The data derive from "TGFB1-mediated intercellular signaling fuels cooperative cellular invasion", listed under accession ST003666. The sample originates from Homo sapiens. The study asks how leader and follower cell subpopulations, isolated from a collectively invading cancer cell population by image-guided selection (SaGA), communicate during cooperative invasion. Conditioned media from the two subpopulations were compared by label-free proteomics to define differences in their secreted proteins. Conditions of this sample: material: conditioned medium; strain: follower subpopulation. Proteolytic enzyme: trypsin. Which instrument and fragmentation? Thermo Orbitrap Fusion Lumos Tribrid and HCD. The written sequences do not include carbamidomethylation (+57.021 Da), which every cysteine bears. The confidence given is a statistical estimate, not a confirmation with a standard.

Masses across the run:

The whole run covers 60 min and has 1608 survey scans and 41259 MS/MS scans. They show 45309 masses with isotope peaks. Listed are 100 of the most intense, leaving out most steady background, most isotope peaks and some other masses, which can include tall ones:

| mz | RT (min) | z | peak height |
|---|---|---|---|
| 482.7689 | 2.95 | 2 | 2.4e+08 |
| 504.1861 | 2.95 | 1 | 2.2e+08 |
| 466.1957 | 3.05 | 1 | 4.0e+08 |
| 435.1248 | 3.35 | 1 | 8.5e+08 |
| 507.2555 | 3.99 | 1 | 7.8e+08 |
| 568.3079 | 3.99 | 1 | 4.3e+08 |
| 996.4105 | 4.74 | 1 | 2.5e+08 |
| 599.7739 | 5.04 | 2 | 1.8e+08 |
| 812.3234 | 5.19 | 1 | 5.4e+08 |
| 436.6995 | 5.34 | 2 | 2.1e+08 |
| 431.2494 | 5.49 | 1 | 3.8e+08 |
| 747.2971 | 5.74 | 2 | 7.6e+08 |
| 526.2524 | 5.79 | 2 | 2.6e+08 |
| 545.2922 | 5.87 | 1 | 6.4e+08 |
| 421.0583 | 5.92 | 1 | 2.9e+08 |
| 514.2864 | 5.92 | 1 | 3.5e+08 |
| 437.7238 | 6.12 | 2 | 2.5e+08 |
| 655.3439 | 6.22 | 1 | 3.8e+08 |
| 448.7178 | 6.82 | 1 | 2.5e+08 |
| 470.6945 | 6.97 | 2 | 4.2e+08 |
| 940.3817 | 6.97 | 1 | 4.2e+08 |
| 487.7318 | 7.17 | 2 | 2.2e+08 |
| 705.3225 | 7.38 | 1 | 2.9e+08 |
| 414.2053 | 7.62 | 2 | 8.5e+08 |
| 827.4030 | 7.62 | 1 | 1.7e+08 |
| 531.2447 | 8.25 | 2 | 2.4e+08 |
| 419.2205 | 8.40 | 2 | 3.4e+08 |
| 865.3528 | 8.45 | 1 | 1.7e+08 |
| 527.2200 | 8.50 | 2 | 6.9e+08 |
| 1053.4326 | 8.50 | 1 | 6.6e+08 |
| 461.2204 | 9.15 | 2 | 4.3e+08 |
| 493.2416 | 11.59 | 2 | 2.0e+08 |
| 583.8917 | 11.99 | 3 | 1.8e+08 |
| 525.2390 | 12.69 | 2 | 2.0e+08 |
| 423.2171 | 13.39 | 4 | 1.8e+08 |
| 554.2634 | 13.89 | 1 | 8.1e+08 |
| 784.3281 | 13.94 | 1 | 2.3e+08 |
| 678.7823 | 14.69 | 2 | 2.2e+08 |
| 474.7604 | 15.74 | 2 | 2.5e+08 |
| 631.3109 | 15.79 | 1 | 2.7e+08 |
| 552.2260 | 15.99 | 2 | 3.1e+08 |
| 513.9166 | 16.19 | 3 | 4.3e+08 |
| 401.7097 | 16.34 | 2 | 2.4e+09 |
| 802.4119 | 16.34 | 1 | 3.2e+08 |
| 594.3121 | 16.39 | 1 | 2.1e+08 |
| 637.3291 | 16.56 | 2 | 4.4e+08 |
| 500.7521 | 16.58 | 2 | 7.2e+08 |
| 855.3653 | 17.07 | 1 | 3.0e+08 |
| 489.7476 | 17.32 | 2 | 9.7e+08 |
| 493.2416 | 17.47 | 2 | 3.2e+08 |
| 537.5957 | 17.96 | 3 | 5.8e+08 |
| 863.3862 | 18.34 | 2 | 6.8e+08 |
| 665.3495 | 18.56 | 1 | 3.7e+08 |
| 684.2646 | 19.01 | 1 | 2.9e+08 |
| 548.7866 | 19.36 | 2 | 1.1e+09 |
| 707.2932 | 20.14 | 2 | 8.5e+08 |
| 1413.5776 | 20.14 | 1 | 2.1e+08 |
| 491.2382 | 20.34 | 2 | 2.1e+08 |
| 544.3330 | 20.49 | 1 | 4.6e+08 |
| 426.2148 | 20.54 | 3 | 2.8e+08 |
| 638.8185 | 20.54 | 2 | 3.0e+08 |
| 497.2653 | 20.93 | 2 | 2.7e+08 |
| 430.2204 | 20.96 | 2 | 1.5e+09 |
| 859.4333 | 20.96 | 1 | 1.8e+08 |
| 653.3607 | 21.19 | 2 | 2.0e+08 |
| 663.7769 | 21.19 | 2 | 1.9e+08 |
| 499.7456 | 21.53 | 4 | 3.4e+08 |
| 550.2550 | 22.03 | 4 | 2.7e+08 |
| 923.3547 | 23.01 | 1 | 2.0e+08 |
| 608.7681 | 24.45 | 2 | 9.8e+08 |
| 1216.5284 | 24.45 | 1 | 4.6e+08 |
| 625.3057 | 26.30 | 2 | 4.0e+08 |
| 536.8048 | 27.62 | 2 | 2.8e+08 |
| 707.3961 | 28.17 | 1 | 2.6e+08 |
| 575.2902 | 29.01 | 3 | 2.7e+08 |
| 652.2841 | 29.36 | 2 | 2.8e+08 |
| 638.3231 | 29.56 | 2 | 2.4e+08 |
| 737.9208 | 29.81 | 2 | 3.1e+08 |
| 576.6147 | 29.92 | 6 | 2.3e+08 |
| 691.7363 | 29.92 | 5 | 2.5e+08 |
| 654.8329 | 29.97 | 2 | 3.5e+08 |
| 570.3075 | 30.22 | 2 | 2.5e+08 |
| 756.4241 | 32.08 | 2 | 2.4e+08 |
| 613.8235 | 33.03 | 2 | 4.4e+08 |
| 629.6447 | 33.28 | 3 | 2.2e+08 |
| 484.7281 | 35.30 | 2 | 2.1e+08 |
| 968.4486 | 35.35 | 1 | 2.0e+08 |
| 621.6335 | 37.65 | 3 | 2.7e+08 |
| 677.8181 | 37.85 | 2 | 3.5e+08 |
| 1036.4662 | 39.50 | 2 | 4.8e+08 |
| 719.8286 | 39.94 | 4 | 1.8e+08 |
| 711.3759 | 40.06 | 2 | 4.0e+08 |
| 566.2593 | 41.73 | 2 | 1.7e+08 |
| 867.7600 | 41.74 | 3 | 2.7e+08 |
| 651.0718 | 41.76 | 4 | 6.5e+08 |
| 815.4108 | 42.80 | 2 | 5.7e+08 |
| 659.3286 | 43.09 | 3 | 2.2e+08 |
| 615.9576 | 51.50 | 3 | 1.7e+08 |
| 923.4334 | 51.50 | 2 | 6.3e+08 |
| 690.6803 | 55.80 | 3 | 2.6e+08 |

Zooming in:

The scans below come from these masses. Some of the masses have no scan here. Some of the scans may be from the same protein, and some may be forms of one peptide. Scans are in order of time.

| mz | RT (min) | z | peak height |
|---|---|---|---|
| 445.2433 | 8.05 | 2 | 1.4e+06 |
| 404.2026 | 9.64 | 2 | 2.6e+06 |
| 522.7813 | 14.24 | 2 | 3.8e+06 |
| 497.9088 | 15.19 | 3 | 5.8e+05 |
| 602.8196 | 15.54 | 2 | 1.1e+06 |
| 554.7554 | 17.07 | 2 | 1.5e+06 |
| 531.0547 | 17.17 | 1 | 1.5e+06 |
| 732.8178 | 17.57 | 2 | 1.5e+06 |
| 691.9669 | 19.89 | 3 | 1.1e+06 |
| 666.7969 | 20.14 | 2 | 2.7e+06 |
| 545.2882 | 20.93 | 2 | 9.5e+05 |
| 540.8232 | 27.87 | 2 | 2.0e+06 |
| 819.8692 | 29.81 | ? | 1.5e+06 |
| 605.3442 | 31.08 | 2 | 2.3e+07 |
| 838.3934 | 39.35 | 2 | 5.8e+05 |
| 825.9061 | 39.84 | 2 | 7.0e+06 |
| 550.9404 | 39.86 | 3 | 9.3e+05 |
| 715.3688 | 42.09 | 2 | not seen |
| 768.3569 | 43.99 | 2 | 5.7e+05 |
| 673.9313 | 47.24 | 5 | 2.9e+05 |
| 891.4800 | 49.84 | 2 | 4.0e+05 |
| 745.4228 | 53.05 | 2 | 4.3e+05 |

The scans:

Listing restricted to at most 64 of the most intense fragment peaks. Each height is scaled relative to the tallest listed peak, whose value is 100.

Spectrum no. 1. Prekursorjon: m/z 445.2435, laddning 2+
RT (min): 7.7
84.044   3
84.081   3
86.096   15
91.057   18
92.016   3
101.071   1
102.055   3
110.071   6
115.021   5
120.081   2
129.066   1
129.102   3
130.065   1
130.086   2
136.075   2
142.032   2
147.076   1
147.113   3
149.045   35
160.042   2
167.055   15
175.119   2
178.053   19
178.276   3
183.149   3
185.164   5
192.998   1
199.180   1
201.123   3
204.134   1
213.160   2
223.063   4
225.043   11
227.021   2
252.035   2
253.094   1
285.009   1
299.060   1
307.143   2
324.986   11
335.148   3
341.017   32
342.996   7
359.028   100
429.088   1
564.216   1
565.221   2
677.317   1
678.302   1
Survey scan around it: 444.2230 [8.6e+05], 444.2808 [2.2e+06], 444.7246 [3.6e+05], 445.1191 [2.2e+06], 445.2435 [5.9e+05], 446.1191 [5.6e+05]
Candidate: no peptide assigned

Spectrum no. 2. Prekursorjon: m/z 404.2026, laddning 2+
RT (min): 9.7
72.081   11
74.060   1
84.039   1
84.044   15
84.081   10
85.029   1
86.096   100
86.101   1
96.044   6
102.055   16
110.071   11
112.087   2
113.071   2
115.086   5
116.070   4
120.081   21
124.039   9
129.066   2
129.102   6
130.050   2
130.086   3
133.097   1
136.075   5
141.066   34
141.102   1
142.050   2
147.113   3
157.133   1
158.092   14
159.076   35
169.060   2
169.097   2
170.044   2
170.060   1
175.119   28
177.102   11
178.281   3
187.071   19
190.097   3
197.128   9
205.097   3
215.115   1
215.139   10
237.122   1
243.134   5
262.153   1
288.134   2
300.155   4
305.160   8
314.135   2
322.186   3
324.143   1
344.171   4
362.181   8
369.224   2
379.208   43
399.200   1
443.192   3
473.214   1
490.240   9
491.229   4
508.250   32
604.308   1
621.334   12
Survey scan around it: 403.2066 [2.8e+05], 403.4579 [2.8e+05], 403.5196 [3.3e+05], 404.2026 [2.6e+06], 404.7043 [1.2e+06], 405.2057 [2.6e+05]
Candidate: GEIEGFR
Certainty: 98%
From: Transforming growth factor beta-1 proprotein (TGFB1, P01137)
Fragment matches:
84.044 E-18 immonium
86.096 L/I immonium
102.055 E immonium
112.087 R-17 immonium
120.081 F immonium
158.092 y1-17
159.076 a2
169.060 b2-18
175.119 y1
177.102 int. GF-28
187.071 b2
205.097 int. GF
215.139 int. EI-28
243.134 int. EI
300.155 b3
305.160 y2-17
322.186 y2
362.181 y3-17
379.208 y3
490.240 y4-18
491.229 y4-17
508.250 y4
604.308 y5-17
621.334 y5

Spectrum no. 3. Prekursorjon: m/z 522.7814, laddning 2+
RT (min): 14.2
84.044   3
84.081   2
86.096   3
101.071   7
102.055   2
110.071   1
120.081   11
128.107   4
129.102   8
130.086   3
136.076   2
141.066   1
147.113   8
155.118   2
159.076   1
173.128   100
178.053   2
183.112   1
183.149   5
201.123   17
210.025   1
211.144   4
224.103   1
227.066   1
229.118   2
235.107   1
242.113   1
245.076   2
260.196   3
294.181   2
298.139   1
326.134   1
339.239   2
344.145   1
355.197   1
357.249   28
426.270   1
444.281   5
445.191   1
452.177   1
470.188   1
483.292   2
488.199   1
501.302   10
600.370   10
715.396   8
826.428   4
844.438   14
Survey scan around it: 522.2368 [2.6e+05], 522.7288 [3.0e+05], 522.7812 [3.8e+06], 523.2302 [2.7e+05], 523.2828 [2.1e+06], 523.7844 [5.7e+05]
Candidate: TVEDVGSPLK
Certainty: 99%
From: Integrin alpha-3 (ITGA3, P26006)
Fragment matches:
84.044 E-18 immonium
84.081 K-17 immonium
86.096 L/I immonium
102.055 E immonium
129.102 y1-18
130.086 y1-17
147.113 y1
173.128 a2
183.112 b2-18
183.149 int. PL-28
201.123 b2
211.144 int. PL
224.103 int. GSP-18
227.066 int. ED-18
229.118 int. VE
242.113 int. GSP
245.076 int. ED
260.196 y2
326.134 int. VED-18
339.239 y3-18
344.145 int. VED
355.197 int. GSPL
357.249 y3
426.270 y4-18
444.281 y4
445.191 b4
483.292 y5-18
501.302 y5
600.370 y6
715.396 y7
826.428 y8-18
844.438 y8

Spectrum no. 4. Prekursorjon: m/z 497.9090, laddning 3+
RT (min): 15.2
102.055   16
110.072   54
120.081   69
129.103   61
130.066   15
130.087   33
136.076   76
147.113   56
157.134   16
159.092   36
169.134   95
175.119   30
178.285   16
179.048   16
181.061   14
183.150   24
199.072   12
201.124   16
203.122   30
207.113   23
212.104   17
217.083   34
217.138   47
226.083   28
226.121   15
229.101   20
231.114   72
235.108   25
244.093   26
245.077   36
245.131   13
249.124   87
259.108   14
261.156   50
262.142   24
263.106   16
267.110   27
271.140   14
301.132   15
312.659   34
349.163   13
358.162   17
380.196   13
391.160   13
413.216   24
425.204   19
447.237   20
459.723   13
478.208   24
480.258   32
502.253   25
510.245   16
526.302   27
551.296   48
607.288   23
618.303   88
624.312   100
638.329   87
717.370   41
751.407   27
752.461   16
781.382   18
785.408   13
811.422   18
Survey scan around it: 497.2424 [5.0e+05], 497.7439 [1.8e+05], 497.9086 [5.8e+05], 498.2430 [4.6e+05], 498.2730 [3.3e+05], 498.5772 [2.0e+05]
Candidate: LMVETHNEIYDK
Certainty: 95%
From: Transforming growth factor beta-1 proprotein (TGFB1, P01137)
Fragment matches:
102.055 E immonium
110.072 H immonium
129.103 y1-18
130.087 y1-17
136.076 Y immonium
147.113 y1
217.138 a2
245.131 b2
262.142 y2
425.204 y3
459.723 y7^2
510.245 y8^2
607.288 b10-17^2
781.382 y6

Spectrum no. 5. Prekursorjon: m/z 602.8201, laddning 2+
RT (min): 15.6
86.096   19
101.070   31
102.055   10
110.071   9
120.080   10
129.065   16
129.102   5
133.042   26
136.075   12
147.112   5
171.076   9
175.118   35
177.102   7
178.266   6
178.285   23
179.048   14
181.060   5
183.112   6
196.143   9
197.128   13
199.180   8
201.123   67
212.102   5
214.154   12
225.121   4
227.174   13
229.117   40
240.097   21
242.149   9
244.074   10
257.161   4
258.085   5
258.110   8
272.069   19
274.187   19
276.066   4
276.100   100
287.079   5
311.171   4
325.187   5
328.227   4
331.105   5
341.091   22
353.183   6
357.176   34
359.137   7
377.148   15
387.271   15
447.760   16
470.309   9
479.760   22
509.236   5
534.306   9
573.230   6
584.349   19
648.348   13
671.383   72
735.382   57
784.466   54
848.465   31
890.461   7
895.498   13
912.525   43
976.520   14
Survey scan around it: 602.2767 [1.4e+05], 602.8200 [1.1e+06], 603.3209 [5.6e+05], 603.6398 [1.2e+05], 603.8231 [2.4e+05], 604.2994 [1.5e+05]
Candidate: VEQLSNM(+15.99)IVR
Certainty: 99%
From: Transforming growth factor beta-1 proprotein (TGFB1, P01137)
Fragment matches:
86.096 L/I immonium
101.070 Q immonium
102.055 E immonium
175.118 y1
201.123 a2
229.117 b2
257.161 y2-17
274.187 y2
357.176 b3
387.271 y3
470.309 y4-64
479.760 y8-18^2
534.306 y4
584.349 y5-64
648.348 y5
671.383 y6-64
735.382 y6
784.466 y7-64
848.465 y7
912.525 y8-64
976.520 y8

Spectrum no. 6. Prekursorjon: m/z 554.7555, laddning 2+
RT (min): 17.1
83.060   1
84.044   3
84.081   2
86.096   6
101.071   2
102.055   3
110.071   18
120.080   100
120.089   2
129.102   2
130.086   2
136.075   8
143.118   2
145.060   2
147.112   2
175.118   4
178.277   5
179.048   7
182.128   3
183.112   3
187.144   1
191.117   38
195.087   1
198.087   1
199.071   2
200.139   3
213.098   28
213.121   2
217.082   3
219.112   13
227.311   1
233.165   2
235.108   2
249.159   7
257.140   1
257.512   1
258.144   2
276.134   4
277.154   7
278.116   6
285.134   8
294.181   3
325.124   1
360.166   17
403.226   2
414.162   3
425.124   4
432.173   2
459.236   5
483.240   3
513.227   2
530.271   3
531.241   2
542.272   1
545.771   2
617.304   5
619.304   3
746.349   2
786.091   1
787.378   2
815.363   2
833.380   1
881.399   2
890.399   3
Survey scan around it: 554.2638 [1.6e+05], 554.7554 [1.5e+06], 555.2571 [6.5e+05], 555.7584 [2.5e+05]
Candidate: FAGSESAVFHG
Certainty: 99%
From: Integrin alpha-3 (ITGA3, P26006)
Fragment matches:
84.044 E-18 immonium
102.055 E immonium
110.071 H immonium
120.080 F immonium
145.060 int. GS
191.117 a2
195.087 y2-18
199.071 int. SE-18
213.098 y2
217.082 int. SE
219.112 b2
257.140 int. FH-28
258.144 int. SAV
276.134 b3
285.134 int. FH
360.166 y3
459.236 y4
530.271 y5
617.304 y6
746.349 y7
815.363 y8-18
833.380 y8
890.399 y9

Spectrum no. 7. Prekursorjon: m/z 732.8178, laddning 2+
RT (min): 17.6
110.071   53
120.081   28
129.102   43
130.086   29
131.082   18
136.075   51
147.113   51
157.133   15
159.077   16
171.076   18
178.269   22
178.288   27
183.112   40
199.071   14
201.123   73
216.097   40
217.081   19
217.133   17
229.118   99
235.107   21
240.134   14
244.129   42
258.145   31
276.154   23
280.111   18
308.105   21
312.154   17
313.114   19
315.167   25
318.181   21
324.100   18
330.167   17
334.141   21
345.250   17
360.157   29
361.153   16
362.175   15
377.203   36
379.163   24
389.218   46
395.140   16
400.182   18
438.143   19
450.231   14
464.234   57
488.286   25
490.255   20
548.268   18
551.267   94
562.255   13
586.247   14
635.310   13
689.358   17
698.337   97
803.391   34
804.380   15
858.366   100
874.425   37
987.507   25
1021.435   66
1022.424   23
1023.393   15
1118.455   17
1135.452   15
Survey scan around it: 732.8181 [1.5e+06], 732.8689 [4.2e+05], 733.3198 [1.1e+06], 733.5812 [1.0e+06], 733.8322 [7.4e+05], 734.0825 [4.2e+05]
Candidate: LDTNYCFSSTEK
Certainty: 99%
From: Transforming growth factor beta-1 proprotein (TGFB1, P01137)
Fragment matches:
120.081 F immonium
129.102 y1-18
130.086 y1-17
136.075 Y immonium
147.113 y1
199.071 int. DT-18
201.123 a2
216.097 int. TN
217.081 int. DT
229.118 b2
235.107 int. FS
258.145 y2-18
276.154 y2
280.111 int. CF-28
308.105 int. CF
312.154 b3-18
324.100 int. YC
330.167 b3
361.153 int. TNY-18
377.203 y3
379.163 int. TNY
395.140 int. CFS
438.143 int. NYC
464.234 y4
551.267 y5
698.337 y6
858.366 y7
1021.435 y8
1118.455 y9-17

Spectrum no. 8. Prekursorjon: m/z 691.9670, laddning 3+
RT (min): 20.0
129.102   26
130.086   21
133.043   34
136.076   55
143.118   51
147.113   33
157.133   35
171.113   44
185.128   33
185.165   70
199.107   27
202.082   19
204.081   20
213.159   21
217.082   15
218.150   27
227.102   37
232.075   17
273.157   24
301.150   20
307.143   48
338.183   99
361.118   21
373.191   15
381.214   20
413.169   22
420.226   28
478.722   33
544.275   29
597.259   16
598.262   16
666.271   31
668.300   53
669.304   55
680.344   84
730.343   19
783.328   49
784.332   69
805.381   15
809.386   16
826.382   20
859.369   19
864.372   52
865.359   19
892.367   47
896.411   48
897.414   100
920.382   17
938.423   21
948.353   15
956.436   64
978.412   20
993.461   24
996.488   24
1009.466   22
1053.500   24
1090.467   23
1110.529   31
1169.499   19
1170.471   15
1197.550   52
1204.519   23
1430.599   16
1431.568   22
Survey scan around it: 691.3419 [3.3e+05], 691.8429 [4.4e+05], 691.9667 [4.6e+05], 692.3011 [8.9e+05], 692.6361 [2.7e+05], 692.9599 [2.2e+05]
Candidate: VAGESAEPEPEPEADYYAK with a sodium ion in place of a proton (+21.982 Da); the site is not settled
Certainty: 90%
From: Transforming growth factor beta-1 proprotein (TGFB1, P01137)
Fragment matches:
129.102 y1-18
130.086 y1-17
136.076 Y immonium
143.118 a2
147.113 y1
171.113 b2
218.150 y2
381.214 y3
413.169 int. PEAD
478.722 y8^2
544.275 y4
730.343 y6
938.423 y8-18
956.436 y8
1204.519 y10
1430.599 y12

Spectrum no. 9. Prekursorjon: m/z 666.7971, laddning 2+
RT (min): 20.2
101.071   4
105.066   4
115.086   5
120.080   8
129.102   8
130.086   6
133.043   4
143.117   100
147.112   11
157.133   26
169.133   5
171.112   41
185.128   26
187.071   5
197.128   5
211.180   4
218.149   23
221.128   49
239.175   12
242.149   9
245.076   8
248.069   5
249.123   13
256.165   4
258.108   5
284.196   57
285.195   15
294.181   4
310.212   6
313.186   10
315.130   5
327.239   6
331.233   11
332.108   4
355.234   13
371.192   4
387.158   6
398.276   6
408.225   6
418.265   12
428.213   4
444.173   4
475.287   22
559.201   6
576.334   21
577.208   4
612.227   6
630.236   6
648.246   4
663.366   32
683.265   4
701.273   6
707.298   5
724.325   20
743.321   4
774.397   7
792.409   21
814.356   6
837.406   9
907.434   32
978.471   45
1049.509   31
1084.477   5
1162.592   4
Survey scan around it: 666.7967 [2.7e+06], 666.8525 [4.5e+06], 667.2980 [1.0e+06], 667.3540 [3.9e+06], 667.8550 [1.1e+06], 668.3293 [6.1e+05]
Candidate: TFSCLGGSDNFK
Certainty: 90%
From: Prostaglandin E synthase 3 (PTGES3, Q15185)
Fragment matches:
120.080 F immonium
129.102 y1-18
130.086 y1-17
133.043 C(cam) immonium
147.112 y1
221.128 a2
249.123 b2
294.181 y2
408.225 y3
707.298 y7-17
724.325 y7
837.406 y8
1084.477 y10

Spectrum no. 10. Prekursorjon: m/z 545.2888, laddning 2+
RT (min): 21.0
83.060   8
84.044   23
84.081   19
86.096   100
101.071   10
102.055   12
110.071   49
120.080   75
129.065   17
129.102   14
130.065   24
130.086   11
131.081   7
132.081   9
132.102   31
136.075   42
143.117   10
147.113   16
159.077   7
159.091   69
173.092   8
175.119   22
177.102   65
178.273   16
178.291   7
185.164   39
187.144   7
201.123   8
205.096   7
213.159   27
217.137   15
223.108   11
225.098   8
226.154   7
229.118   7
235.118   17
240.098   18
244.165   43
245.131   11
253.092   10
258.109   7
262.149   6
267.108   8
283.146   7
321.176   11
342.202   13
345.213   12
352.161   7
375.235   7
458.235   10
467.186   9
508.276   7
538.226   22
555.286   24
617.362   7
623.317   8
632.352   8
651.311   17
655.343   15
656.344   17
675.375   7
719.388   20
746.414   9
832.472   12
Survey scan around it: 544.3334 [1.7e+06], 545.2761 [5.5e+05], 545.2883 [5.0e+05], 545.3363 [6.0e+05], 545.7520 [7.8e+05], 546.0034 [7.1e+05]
Candidate: EQLSNMIVR
Certainty: 65%
From: Transforming growth factor beta-1 proprotein (TGFB1, P01137), if the peptide is right
Fragment matches:
84.044 E-18 immonium
86.096 L/I immonium
101.071 Q immonium
102.055 a1
175.119 y1
240.098 b2-18
258.109 b2
632.352 y5
719.388 y6
832.472 y7

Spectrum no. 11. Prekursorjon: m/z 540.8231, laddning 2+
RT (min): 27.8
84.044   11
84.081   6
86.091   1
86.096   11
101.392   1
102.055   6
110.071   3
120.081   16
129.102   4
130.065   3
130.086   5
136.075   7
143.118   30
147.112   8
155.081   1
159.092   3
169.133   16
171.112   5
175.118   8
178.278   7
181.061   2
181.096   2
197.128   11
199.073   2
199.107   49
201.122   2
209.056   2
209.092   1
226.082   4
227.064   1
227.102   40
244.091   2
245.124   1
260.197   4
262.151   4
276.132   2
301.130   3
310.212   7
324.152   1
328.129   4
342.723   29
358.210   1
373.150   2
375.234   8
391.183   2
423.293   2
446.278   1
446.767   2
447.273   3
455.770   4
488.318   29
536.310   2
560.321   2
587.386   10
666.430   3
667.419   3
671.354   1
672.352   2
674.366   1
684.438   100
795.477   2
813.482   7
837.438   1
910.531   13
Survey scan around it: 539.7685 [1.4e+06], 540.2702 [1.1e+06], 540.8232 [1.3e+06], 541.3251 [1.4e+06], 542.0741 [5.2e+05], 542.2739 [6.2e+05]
Candidate: AVPEPVLLSR
Certainty: 99%
From: Transforming growth factor beta-1 proprotein (TGFB1, P01137)
Fragment matches:
84.044 E-18 immonium
86.096 L/I immonium
102.055 E immonium
143.118 a2
169.133 int. VP-28
171.112 b2
175.118 y1
197.128 int. VP
199.107 int. PE-28
201.122 int. LS
209.092 int. PE-18
227.102 int. PE
245.124 y2-17
262.151 y2
310.212 int. PVL
324.152 int. PEP
342.723 y6^2
358.210 y3-17
375.234 y3
423.293 int. PVLL
446.767 y8-18^2
455.770 y8^2
488.318 y4
536.310 int. PEPVL
587.386 y5
666.430 y6-18
684.438 y6
795.477 y7-18
813.482 y7
910.531 y8

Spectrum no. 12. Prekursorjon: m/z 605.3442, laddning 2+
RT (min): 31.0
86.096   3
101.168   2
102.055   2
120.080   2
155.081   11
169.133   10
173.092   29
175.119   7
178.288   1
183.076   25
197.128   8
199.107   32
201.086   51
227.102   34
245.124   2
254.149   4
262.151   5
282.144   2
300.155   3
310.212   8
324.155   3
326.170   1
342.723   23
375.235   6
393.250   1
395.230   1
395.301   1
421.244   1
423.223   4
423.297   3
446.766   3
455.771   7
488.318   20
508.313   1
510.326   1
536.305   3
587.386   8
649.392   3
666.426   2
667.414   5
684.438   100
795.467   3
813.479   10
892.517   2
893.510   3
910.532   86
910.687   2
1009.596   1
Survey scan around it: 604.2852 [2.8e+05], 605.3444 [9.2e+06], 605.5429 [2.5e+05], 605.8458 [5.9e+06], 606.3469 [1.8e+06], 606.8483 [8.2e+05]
Against scan 11, the neutral mass is about 129.04 Da heavier. Shared peaks include that scan's y3, y4, y5, y6, y6^2, y7, y8 and y8^2. Shifted by that mass: scan 11's b2 to 300.155 (b3 here).
Candidate: EAVPEPVLLSR
Certainty: 99%
From: Transforming growth factor beta-1 proprotein (TGFB1, P01137)
Fragment matches:
86.096 L/I immonium
102.055 a1
169.133 int. VP-28
173.092 a2
175.119 y1
183.076 b2-18
197.128 int. VP
199.107 int. PE-28
201.086 b2
227.102 int. PE
245.124 y2-17
262.151 y2
282.144 b3-18
300.155 b3
310.212 int. PVL
324.155 int. PEP
326.170 int. VPE
342.723 y6^2
375.235 y3
423.223 int. VPEP
423.297 int. PVLL
446.766 y8-18^2
455.771 y8^2
488.318 y4
510.326 int. PVLLS
536.305 int. PEPVL
587.386 y5
649.392 int. PEPVLL
666.426 y6-18
667.414 y6-17
684.438 y6
795.467 y7-18
813.479 y7
892.517 y8-18
893.510 y8-17
910.532 y8
1009.596 y9

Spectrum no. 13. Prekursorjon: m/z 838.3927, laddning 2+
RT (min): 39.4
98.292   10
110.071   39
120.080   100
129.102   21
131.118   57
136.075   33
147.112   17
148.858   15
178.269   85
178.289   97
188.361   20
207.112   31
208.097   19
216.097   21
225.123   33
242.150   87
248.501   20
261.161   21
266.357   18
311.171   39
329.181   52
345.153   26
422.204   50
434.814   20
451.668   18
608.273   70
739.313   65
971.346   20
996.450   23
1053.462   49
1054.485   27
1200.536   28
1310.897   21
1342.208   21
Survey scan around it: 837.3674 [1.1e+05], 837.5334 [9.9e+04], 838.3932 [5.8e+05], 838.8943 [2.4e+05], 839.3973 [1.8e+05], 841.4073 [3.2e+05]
Candidate: LQSFFGGTVMGESGMK
Certainty: 99%
From: Integrin alpha-3 (ITGA3, P26006)
Fragment matches:
120.080 F immonium
129.102 y1-18
147.112 y1
216.097 int. QS
225.123 b2-17
242.150 b2
311.171 b3-18
329.181 b3
422.204 y4
608.273 y6
739.313 y7
996.450 y10
1053.462 y11
1200.536 y12

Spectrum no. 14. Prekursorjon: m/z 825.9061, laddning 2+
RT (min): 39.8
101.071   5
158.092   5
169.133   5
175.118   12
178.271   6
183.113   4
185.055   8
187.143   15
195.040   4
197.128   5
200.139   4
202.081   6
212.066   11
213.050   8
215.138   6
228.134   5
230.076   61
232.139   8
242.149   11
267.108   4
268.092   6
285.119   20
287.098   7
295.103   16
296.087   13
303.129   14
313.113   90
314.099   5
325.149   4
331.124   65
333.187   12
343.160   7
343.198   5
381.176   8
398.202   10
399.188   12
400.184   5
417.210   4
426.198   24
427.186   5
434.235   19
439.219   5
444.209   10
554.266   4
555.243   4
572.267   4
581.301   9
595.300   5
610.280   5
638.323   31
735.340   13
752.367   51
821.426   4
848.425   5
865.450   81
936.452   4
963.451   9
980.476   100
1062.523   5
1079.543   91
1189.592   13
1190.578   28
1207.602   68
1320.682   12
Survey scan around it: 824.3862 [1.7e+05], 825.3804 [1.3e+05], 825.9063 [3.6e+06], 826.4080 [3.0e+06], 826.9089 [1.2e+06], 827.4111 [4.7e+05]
Candidate: DNTLQVDINGFTTGR
Certainty: 99%
From: Transforming growth factor beta-1 proprotein (TGFB1, P01137)
Fragment matches:
101.071 Q immonium
158.092 y1-17
175.118 y1
187.143 int. TL-28
197.128 int. TL-18
200.139 int. QV-28
202.081 a2
212.066 b2-18
213.050 b2-17
215.138 int. TL
228.134 int. QV
230.076 b2
232.139 y2
242.149 int. LQ
303.129 a3
313.113 b3-18
314.099 b3-17
331.124 b3
333.187 y3
343.160 int. QVD
343.198 int. TLQ
400.184 int. DING
417.210 y4-17
426.198 b4-18
434.235 y4
444.209 b4
555.243 b5-17
572.267 b5
581.301 y5
595.300 y11-18^2
638.323 y6
735.340 y7-17
752.367 y7
848.425 y8-17
865.450 y8
963.451 y9-17
980.476 y9
1062.523 y10-17
1079.543 y10
1189.592 y11-18
1190.578 y11-17
1207.602 y11
1320.682 y12

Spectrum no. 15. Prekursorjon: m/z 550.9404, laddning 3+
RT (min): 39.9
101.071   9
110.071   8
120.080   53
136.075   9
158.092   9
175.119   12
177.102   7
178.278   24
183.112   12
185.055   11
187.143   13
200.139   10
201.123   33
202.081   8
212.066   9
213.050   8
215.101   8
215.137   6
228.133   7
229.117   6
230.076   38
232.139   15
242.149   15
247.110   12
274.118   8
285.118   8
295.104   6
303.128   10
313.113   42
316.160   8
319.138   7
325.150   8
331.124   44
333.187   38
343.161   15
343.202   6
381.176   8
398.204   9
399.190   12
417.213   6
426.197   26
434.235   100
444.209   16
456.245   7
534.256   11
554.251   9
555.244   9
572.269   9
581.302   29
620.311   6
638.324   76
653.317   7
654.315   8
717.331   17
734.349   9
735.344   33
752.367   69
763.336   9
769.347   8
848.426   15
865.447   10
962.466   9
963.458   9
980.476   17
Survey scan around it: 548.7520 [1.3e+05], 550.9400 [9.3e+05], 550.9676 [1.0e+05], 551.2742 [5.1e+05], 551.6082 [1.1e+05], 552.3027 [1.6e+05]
Same neutral mass as scan 14, in a different charge state and at about the same time. Shared peaks include that scan's y2, y3, y4, y5, y6, y7, y8 and y9.
Candidate: DNTLQVDINGFTTGR
Certainty: 99%
From: Transforming growth factor beta-1 proprotein (TGFB1, P01137)
Fragment matches:
101.071 Q immonium
120.080 F immonium
158.092 y1-17
175.119 y1
187.143 int. TL-28
200.139 int. QV-28
201.123 int. DI-28
202.081 a2
212.066 b2-18
213.050 b2-17
215.101 int. VD
215.137 int. TL
228.133 int. QV
229.117 int. DI
230.076 b2
232.139 y2
242.149 int. LQ
303.128 a3
313.113 b3-18
316.160 y3-17
319.138 int. NGF
331.124 b3
333.187 y3
343.161 int. QVD
426.197 b4-18
434.235 y4
444.209 b4
456.245 int. LQVD
554.251 b5-18
555.244 b5-17
572.269 b5
581.302 y5
620.311 y6-18
638.324 y6
653.317 b6-18
734.349 y7-18
735.344 y7-17
752.367 y7
848.426 y8-17
865.447 y8
962.466 y9-18
963.458 y9-17
980.476 y9

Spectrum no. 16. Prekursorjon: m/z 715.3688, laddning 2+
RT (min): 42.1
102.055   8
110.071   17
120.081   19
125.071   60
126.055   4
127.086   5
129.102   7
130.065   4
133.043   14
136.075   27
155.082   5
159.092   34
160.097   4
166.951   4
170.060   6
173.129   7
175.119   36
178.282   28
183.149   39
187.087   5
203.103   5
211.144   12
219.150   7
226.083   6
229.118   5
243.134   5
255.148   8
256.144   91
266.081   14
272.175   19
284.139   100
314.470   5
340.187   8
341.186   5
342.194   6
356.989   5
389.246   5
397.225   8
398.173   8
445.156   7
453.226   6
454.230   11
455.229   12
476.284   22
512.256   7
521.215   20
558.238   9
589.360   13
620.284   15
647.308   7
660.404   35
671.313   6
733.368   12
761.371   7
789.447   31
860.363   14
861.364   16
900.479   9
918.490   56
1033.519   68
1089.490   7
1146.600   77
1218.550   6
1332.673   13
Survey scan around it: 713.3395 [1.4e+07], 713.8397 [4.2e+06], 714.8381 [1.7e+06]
Candidate: PWLDEEAISTLR
Certainty: 99%
From: Cyclic GMP-AMP phosphodiesterase SMPDL3A (SMPDL3A, Q92484)
Fragment matches:
102.055 E immonium
159.092 W immonium
175.119 y1
229.118 int. LD
256.144 a2
284.139 b2
389.246 y3
397.225 b3
445.156 int. DEEA
476.284 y4
512.256 b4
589.360 y5
660.404 y6
789.447 y7
900.479 y8-18
918.490 y8
1033.519 y9
1146.600 y10
1332.673 y11

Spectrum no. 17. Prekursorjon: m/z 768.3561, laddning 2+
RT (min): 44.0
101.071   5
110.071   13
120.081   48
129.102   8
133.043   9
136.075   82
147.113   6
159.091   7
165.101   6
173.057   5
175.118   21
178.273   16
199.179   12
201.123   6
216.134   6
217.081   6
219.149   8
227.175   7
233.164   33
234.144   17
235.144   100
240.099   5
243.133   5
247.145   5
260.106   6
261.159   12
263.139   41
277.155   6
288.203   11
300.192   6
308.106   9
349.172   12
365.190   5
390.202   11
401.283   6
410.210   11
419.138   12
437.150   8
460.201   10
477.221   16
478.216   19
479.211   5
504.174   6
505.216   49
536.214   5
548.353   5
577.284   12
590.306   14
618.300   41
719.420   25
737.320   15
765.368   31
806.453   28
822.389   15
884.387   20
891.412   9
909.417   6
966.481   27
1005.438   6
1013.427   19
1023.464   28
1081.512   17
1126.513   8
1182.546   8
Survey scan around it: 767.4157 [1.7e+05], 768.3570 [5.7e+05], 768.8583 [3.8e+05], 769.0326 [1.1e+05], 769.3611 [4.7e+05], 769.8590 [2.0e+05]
Candidate: YVFIEFCVEDSK
Certainty: 99%
From: Prostaglandin E synthase 3 (PTGES3, Q15185)
Fragment matches:
120.081 F immonium
129.102 y1-18
133.043 C(cam) immonium
136.075 Y immonium
147.113 y1
216.134 y2-18
219.149 int. VF-28
233.164 int. FI-28
234.144 y2
235.144 a2
243.133 int. IE
247.145 int. VF
260.106 int. CV
261.159 int. FI
263.139 b2
308.106 int. FC
349.172 y3
390.202 int. FIE
410.210 b3
419.138 int. EFC-18
437.150 int. EFC
460.201 y4-18
478.216 y4
504.174 int. CVED
577.284 y5
737.320 y6
884.387 y7
1013.427 y8
1126.513 y9

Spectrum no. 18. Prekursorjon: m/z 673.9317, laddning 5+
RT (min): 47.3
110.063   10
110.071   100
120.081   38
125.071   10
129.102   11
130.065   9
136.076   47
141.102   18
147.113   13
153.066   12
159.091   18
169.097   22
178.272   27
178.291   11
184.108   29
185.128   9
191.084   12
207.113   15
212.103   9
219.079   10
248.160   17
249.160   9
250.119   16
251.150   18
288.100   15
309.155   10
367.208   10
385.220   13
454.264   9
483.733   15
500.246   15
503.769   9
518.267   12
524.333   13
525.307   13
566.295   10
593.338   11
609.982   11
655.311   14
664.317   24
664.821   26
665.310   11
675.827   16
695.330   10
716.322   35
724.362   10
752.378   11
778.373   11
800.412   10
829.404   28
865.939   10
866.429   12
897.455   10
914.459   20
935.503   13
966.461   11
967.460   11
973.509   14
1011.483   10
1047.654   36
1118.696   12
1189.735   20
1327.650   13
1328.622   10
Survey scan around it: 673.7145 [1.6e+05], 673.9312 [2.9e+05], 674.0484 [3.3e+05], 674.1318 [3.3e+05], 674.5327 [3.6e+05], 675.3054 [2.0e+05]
Candidate: NPPPAIGQFWHVTDLHLDPTYHITDDHTK
Certainty: 90%
From: Cyclic GMP-AMP phosphodiesterase SMPDL3A (SMPDL3A, Q92484)
Fragment matches:
110.071 H immonium
120.081 F immonium
129.102 y1-18
136.076 Y immonium
141.102 int. PA-28
147.113 y1
159.091 W immonium
169.097 int. PA
184.108 a2
185.128 int. AI
212.103 b2
248.160 y2
251.150 int. LH
309.155 b3
367.208 y3-18
385.220 y3
483.733 y8^2
500.246 y4
655.311 y11-18^2
664.317 y11^2
664.821 y11^2 13C
716.322 y6
778.373 y13^2
829.404 y7
966.461 y8
967.460 y8 13C
1011.483 y17^2

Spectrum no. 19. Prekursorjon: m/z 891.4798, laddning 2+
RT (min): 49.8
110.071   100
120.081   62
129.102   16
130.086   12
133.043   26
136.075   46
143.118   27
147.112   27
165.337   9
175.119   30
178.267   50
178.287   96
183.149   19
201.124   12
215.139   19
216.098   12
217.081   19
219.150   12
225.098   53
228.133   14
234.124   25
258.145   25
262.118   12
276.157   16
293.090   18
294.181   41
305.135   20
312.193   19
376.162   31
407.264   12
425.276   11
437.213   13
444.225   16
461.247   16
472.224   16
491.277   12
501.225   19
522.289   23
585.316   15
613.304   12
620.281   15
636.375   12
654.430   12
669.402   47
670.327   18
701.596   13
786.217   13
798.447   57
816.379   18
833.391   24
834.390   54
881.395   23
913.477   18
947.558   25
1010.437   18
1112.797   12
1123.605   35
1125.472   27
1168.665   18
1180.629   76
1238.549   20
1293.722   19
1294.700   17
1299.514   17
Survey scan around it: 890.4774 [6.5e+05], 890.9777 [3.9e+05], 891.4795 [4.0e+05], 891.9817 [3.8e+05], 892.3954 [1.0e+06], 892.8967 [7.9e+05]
Candidate: NFGGLLGPLDEPVAVQR
Certainty: 99%
From: Xylosyltransferase 2 (XYLT2, Q9H1B5)
Fragment matches:
120.081 F immonium
175.119 y1
228.133 int. GGL
234.124 a2
262.118 b2
376.162 b4
472.224 b5-17
669.402 y6
798.447 y7
913.477 y8
1123.605 y10
1180.629 y11
1293.722 y12
Probably mixed in: SESELIDELSEDFDR, charge 2, m/z 892.40; its peaks: b2 217.081, y3 437.213, y7 881.395, y8 1010.437, y9 1125.472, y10 1238.549

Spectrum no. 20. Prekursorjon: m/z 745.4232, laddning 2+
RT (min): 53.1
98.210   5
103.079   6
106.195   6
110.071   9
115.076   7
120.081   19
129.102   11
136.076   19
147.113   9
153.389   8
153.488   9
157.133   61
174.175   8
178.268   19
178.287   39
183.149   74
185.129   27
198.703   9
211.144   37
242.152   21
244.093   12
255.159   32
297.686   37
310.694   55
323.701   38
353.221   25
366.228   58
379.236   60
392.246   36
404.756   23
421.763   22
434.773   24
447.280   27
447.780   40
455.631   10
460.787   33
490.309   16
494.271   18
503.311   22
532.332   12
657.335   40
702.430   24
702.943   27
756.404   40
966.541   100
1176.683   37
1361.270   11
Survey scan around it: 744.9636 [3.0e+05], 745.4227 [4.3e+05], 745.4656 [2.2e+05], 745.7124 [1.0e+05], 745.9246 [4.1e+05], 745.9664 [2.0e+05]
Candidate: ALEPLPIVYYVGR
Certainty: 99%
From: Transforming growth factor beta-1 proprotein (TGFB1, P01137)
Fragment matches:
136.076 Y immonium
157.133 a2
185.129 b2
494.271 y4
657.335 y5
756.404 y6
966.541 y8
1176.683 y10

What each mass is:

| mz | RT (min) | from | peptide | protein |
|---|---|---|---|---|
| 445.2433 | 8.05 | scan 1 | unassigned | - |
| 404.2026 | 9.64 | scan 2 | GEIEGFR | TGFB1 |
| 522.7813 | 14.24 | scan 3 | TVEDVGSPLK | ITGA3 |
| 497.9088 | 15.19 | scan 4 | LMVETHNEIYDK | TGFB1 |
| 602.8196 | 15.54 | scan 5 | VEQLSNM(+15.99)IVR | TGFB1 |
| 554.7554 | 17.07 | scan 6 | FAGSESAVFHG | ITGA3 |
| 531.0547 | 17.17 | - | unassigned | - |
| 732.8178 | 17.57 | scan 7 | LDTNYCFSSTEK | TGFB1 |
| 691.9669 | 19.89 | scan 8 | VAGESAEPEPEPEADYYAK with a sodium ion in place of a proton (+21.982 Da); the site is not settled | TGFB1 |
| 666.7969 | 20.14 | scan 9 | TFSCLGGSDNFK | PTGES3 |
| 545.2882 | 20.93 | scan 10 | EQLSNMIVR (uncertain) | TGFB1, if the peptide is right |
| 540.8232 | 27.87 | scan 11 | AVPEPVLLSR | TGFB1 |
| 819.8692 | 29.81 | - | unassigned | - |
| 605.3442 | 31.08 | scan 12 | EAVPEPVLLSR | TGFB1 |
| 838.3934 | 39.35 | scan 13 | LQSFFGGTVMGESGMK | ITGA3 |
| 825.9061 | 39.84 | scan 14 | DNTLQVDINGFTTGR | TGFB1 |
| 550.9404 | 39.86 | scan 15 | DNTLQVDINGFTTGR | TGFB1 |
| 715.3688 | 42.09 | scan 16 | PWLDEEAISTLR | SMPDL3A |
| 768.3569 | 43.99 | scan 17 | YVFIEFCVEDSK | PTGES3 |
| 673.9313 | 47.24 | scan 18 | NPPPAIGQFWHVTDLHLDPTYHITDDHTK | SMPDL3A |
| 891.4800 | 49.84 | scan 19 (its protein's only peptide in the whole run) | NFGGLLGPLDEPVAVQR | XYLT2 (rests on one peptide) |
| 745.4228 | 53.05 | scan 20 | ALEPLPIVYYVGR | TGFB1 |

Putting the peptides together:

- Scans 2, 4, 5, 7, 8, 11, 12, 14, 15 and 20: 9 peptides of Transforming growth factor beta-1 proprotein (TGFB1, P01137). These scans cover residues 88-106, 112-123, 142-152, 212-218, 229-243, 280-291, 360-372 and 376-385 of its 390 residues. Scan 10 may belong here too.
- Scans 3, 6 and 13: 3 peptides of Integrin alpha-3 (ITGA3, P26006). These scans cover residues 531-541 and 771-796 of its 1051 residues.
- Scans 9 and 17: 2 peptides of Prostaglandin E synthase 3 (PTGES3, Q15185). These scans cover residues 14-25 and 37-48 of its 160 residues.
- Scans 16 and 18: 2 peptides of Cyclic GMP-AMP phosphodiesterase SMPDL3A (SMPDL3A, Q92484). These scans cover residues 32-60 and 177-188 of its 453 residues.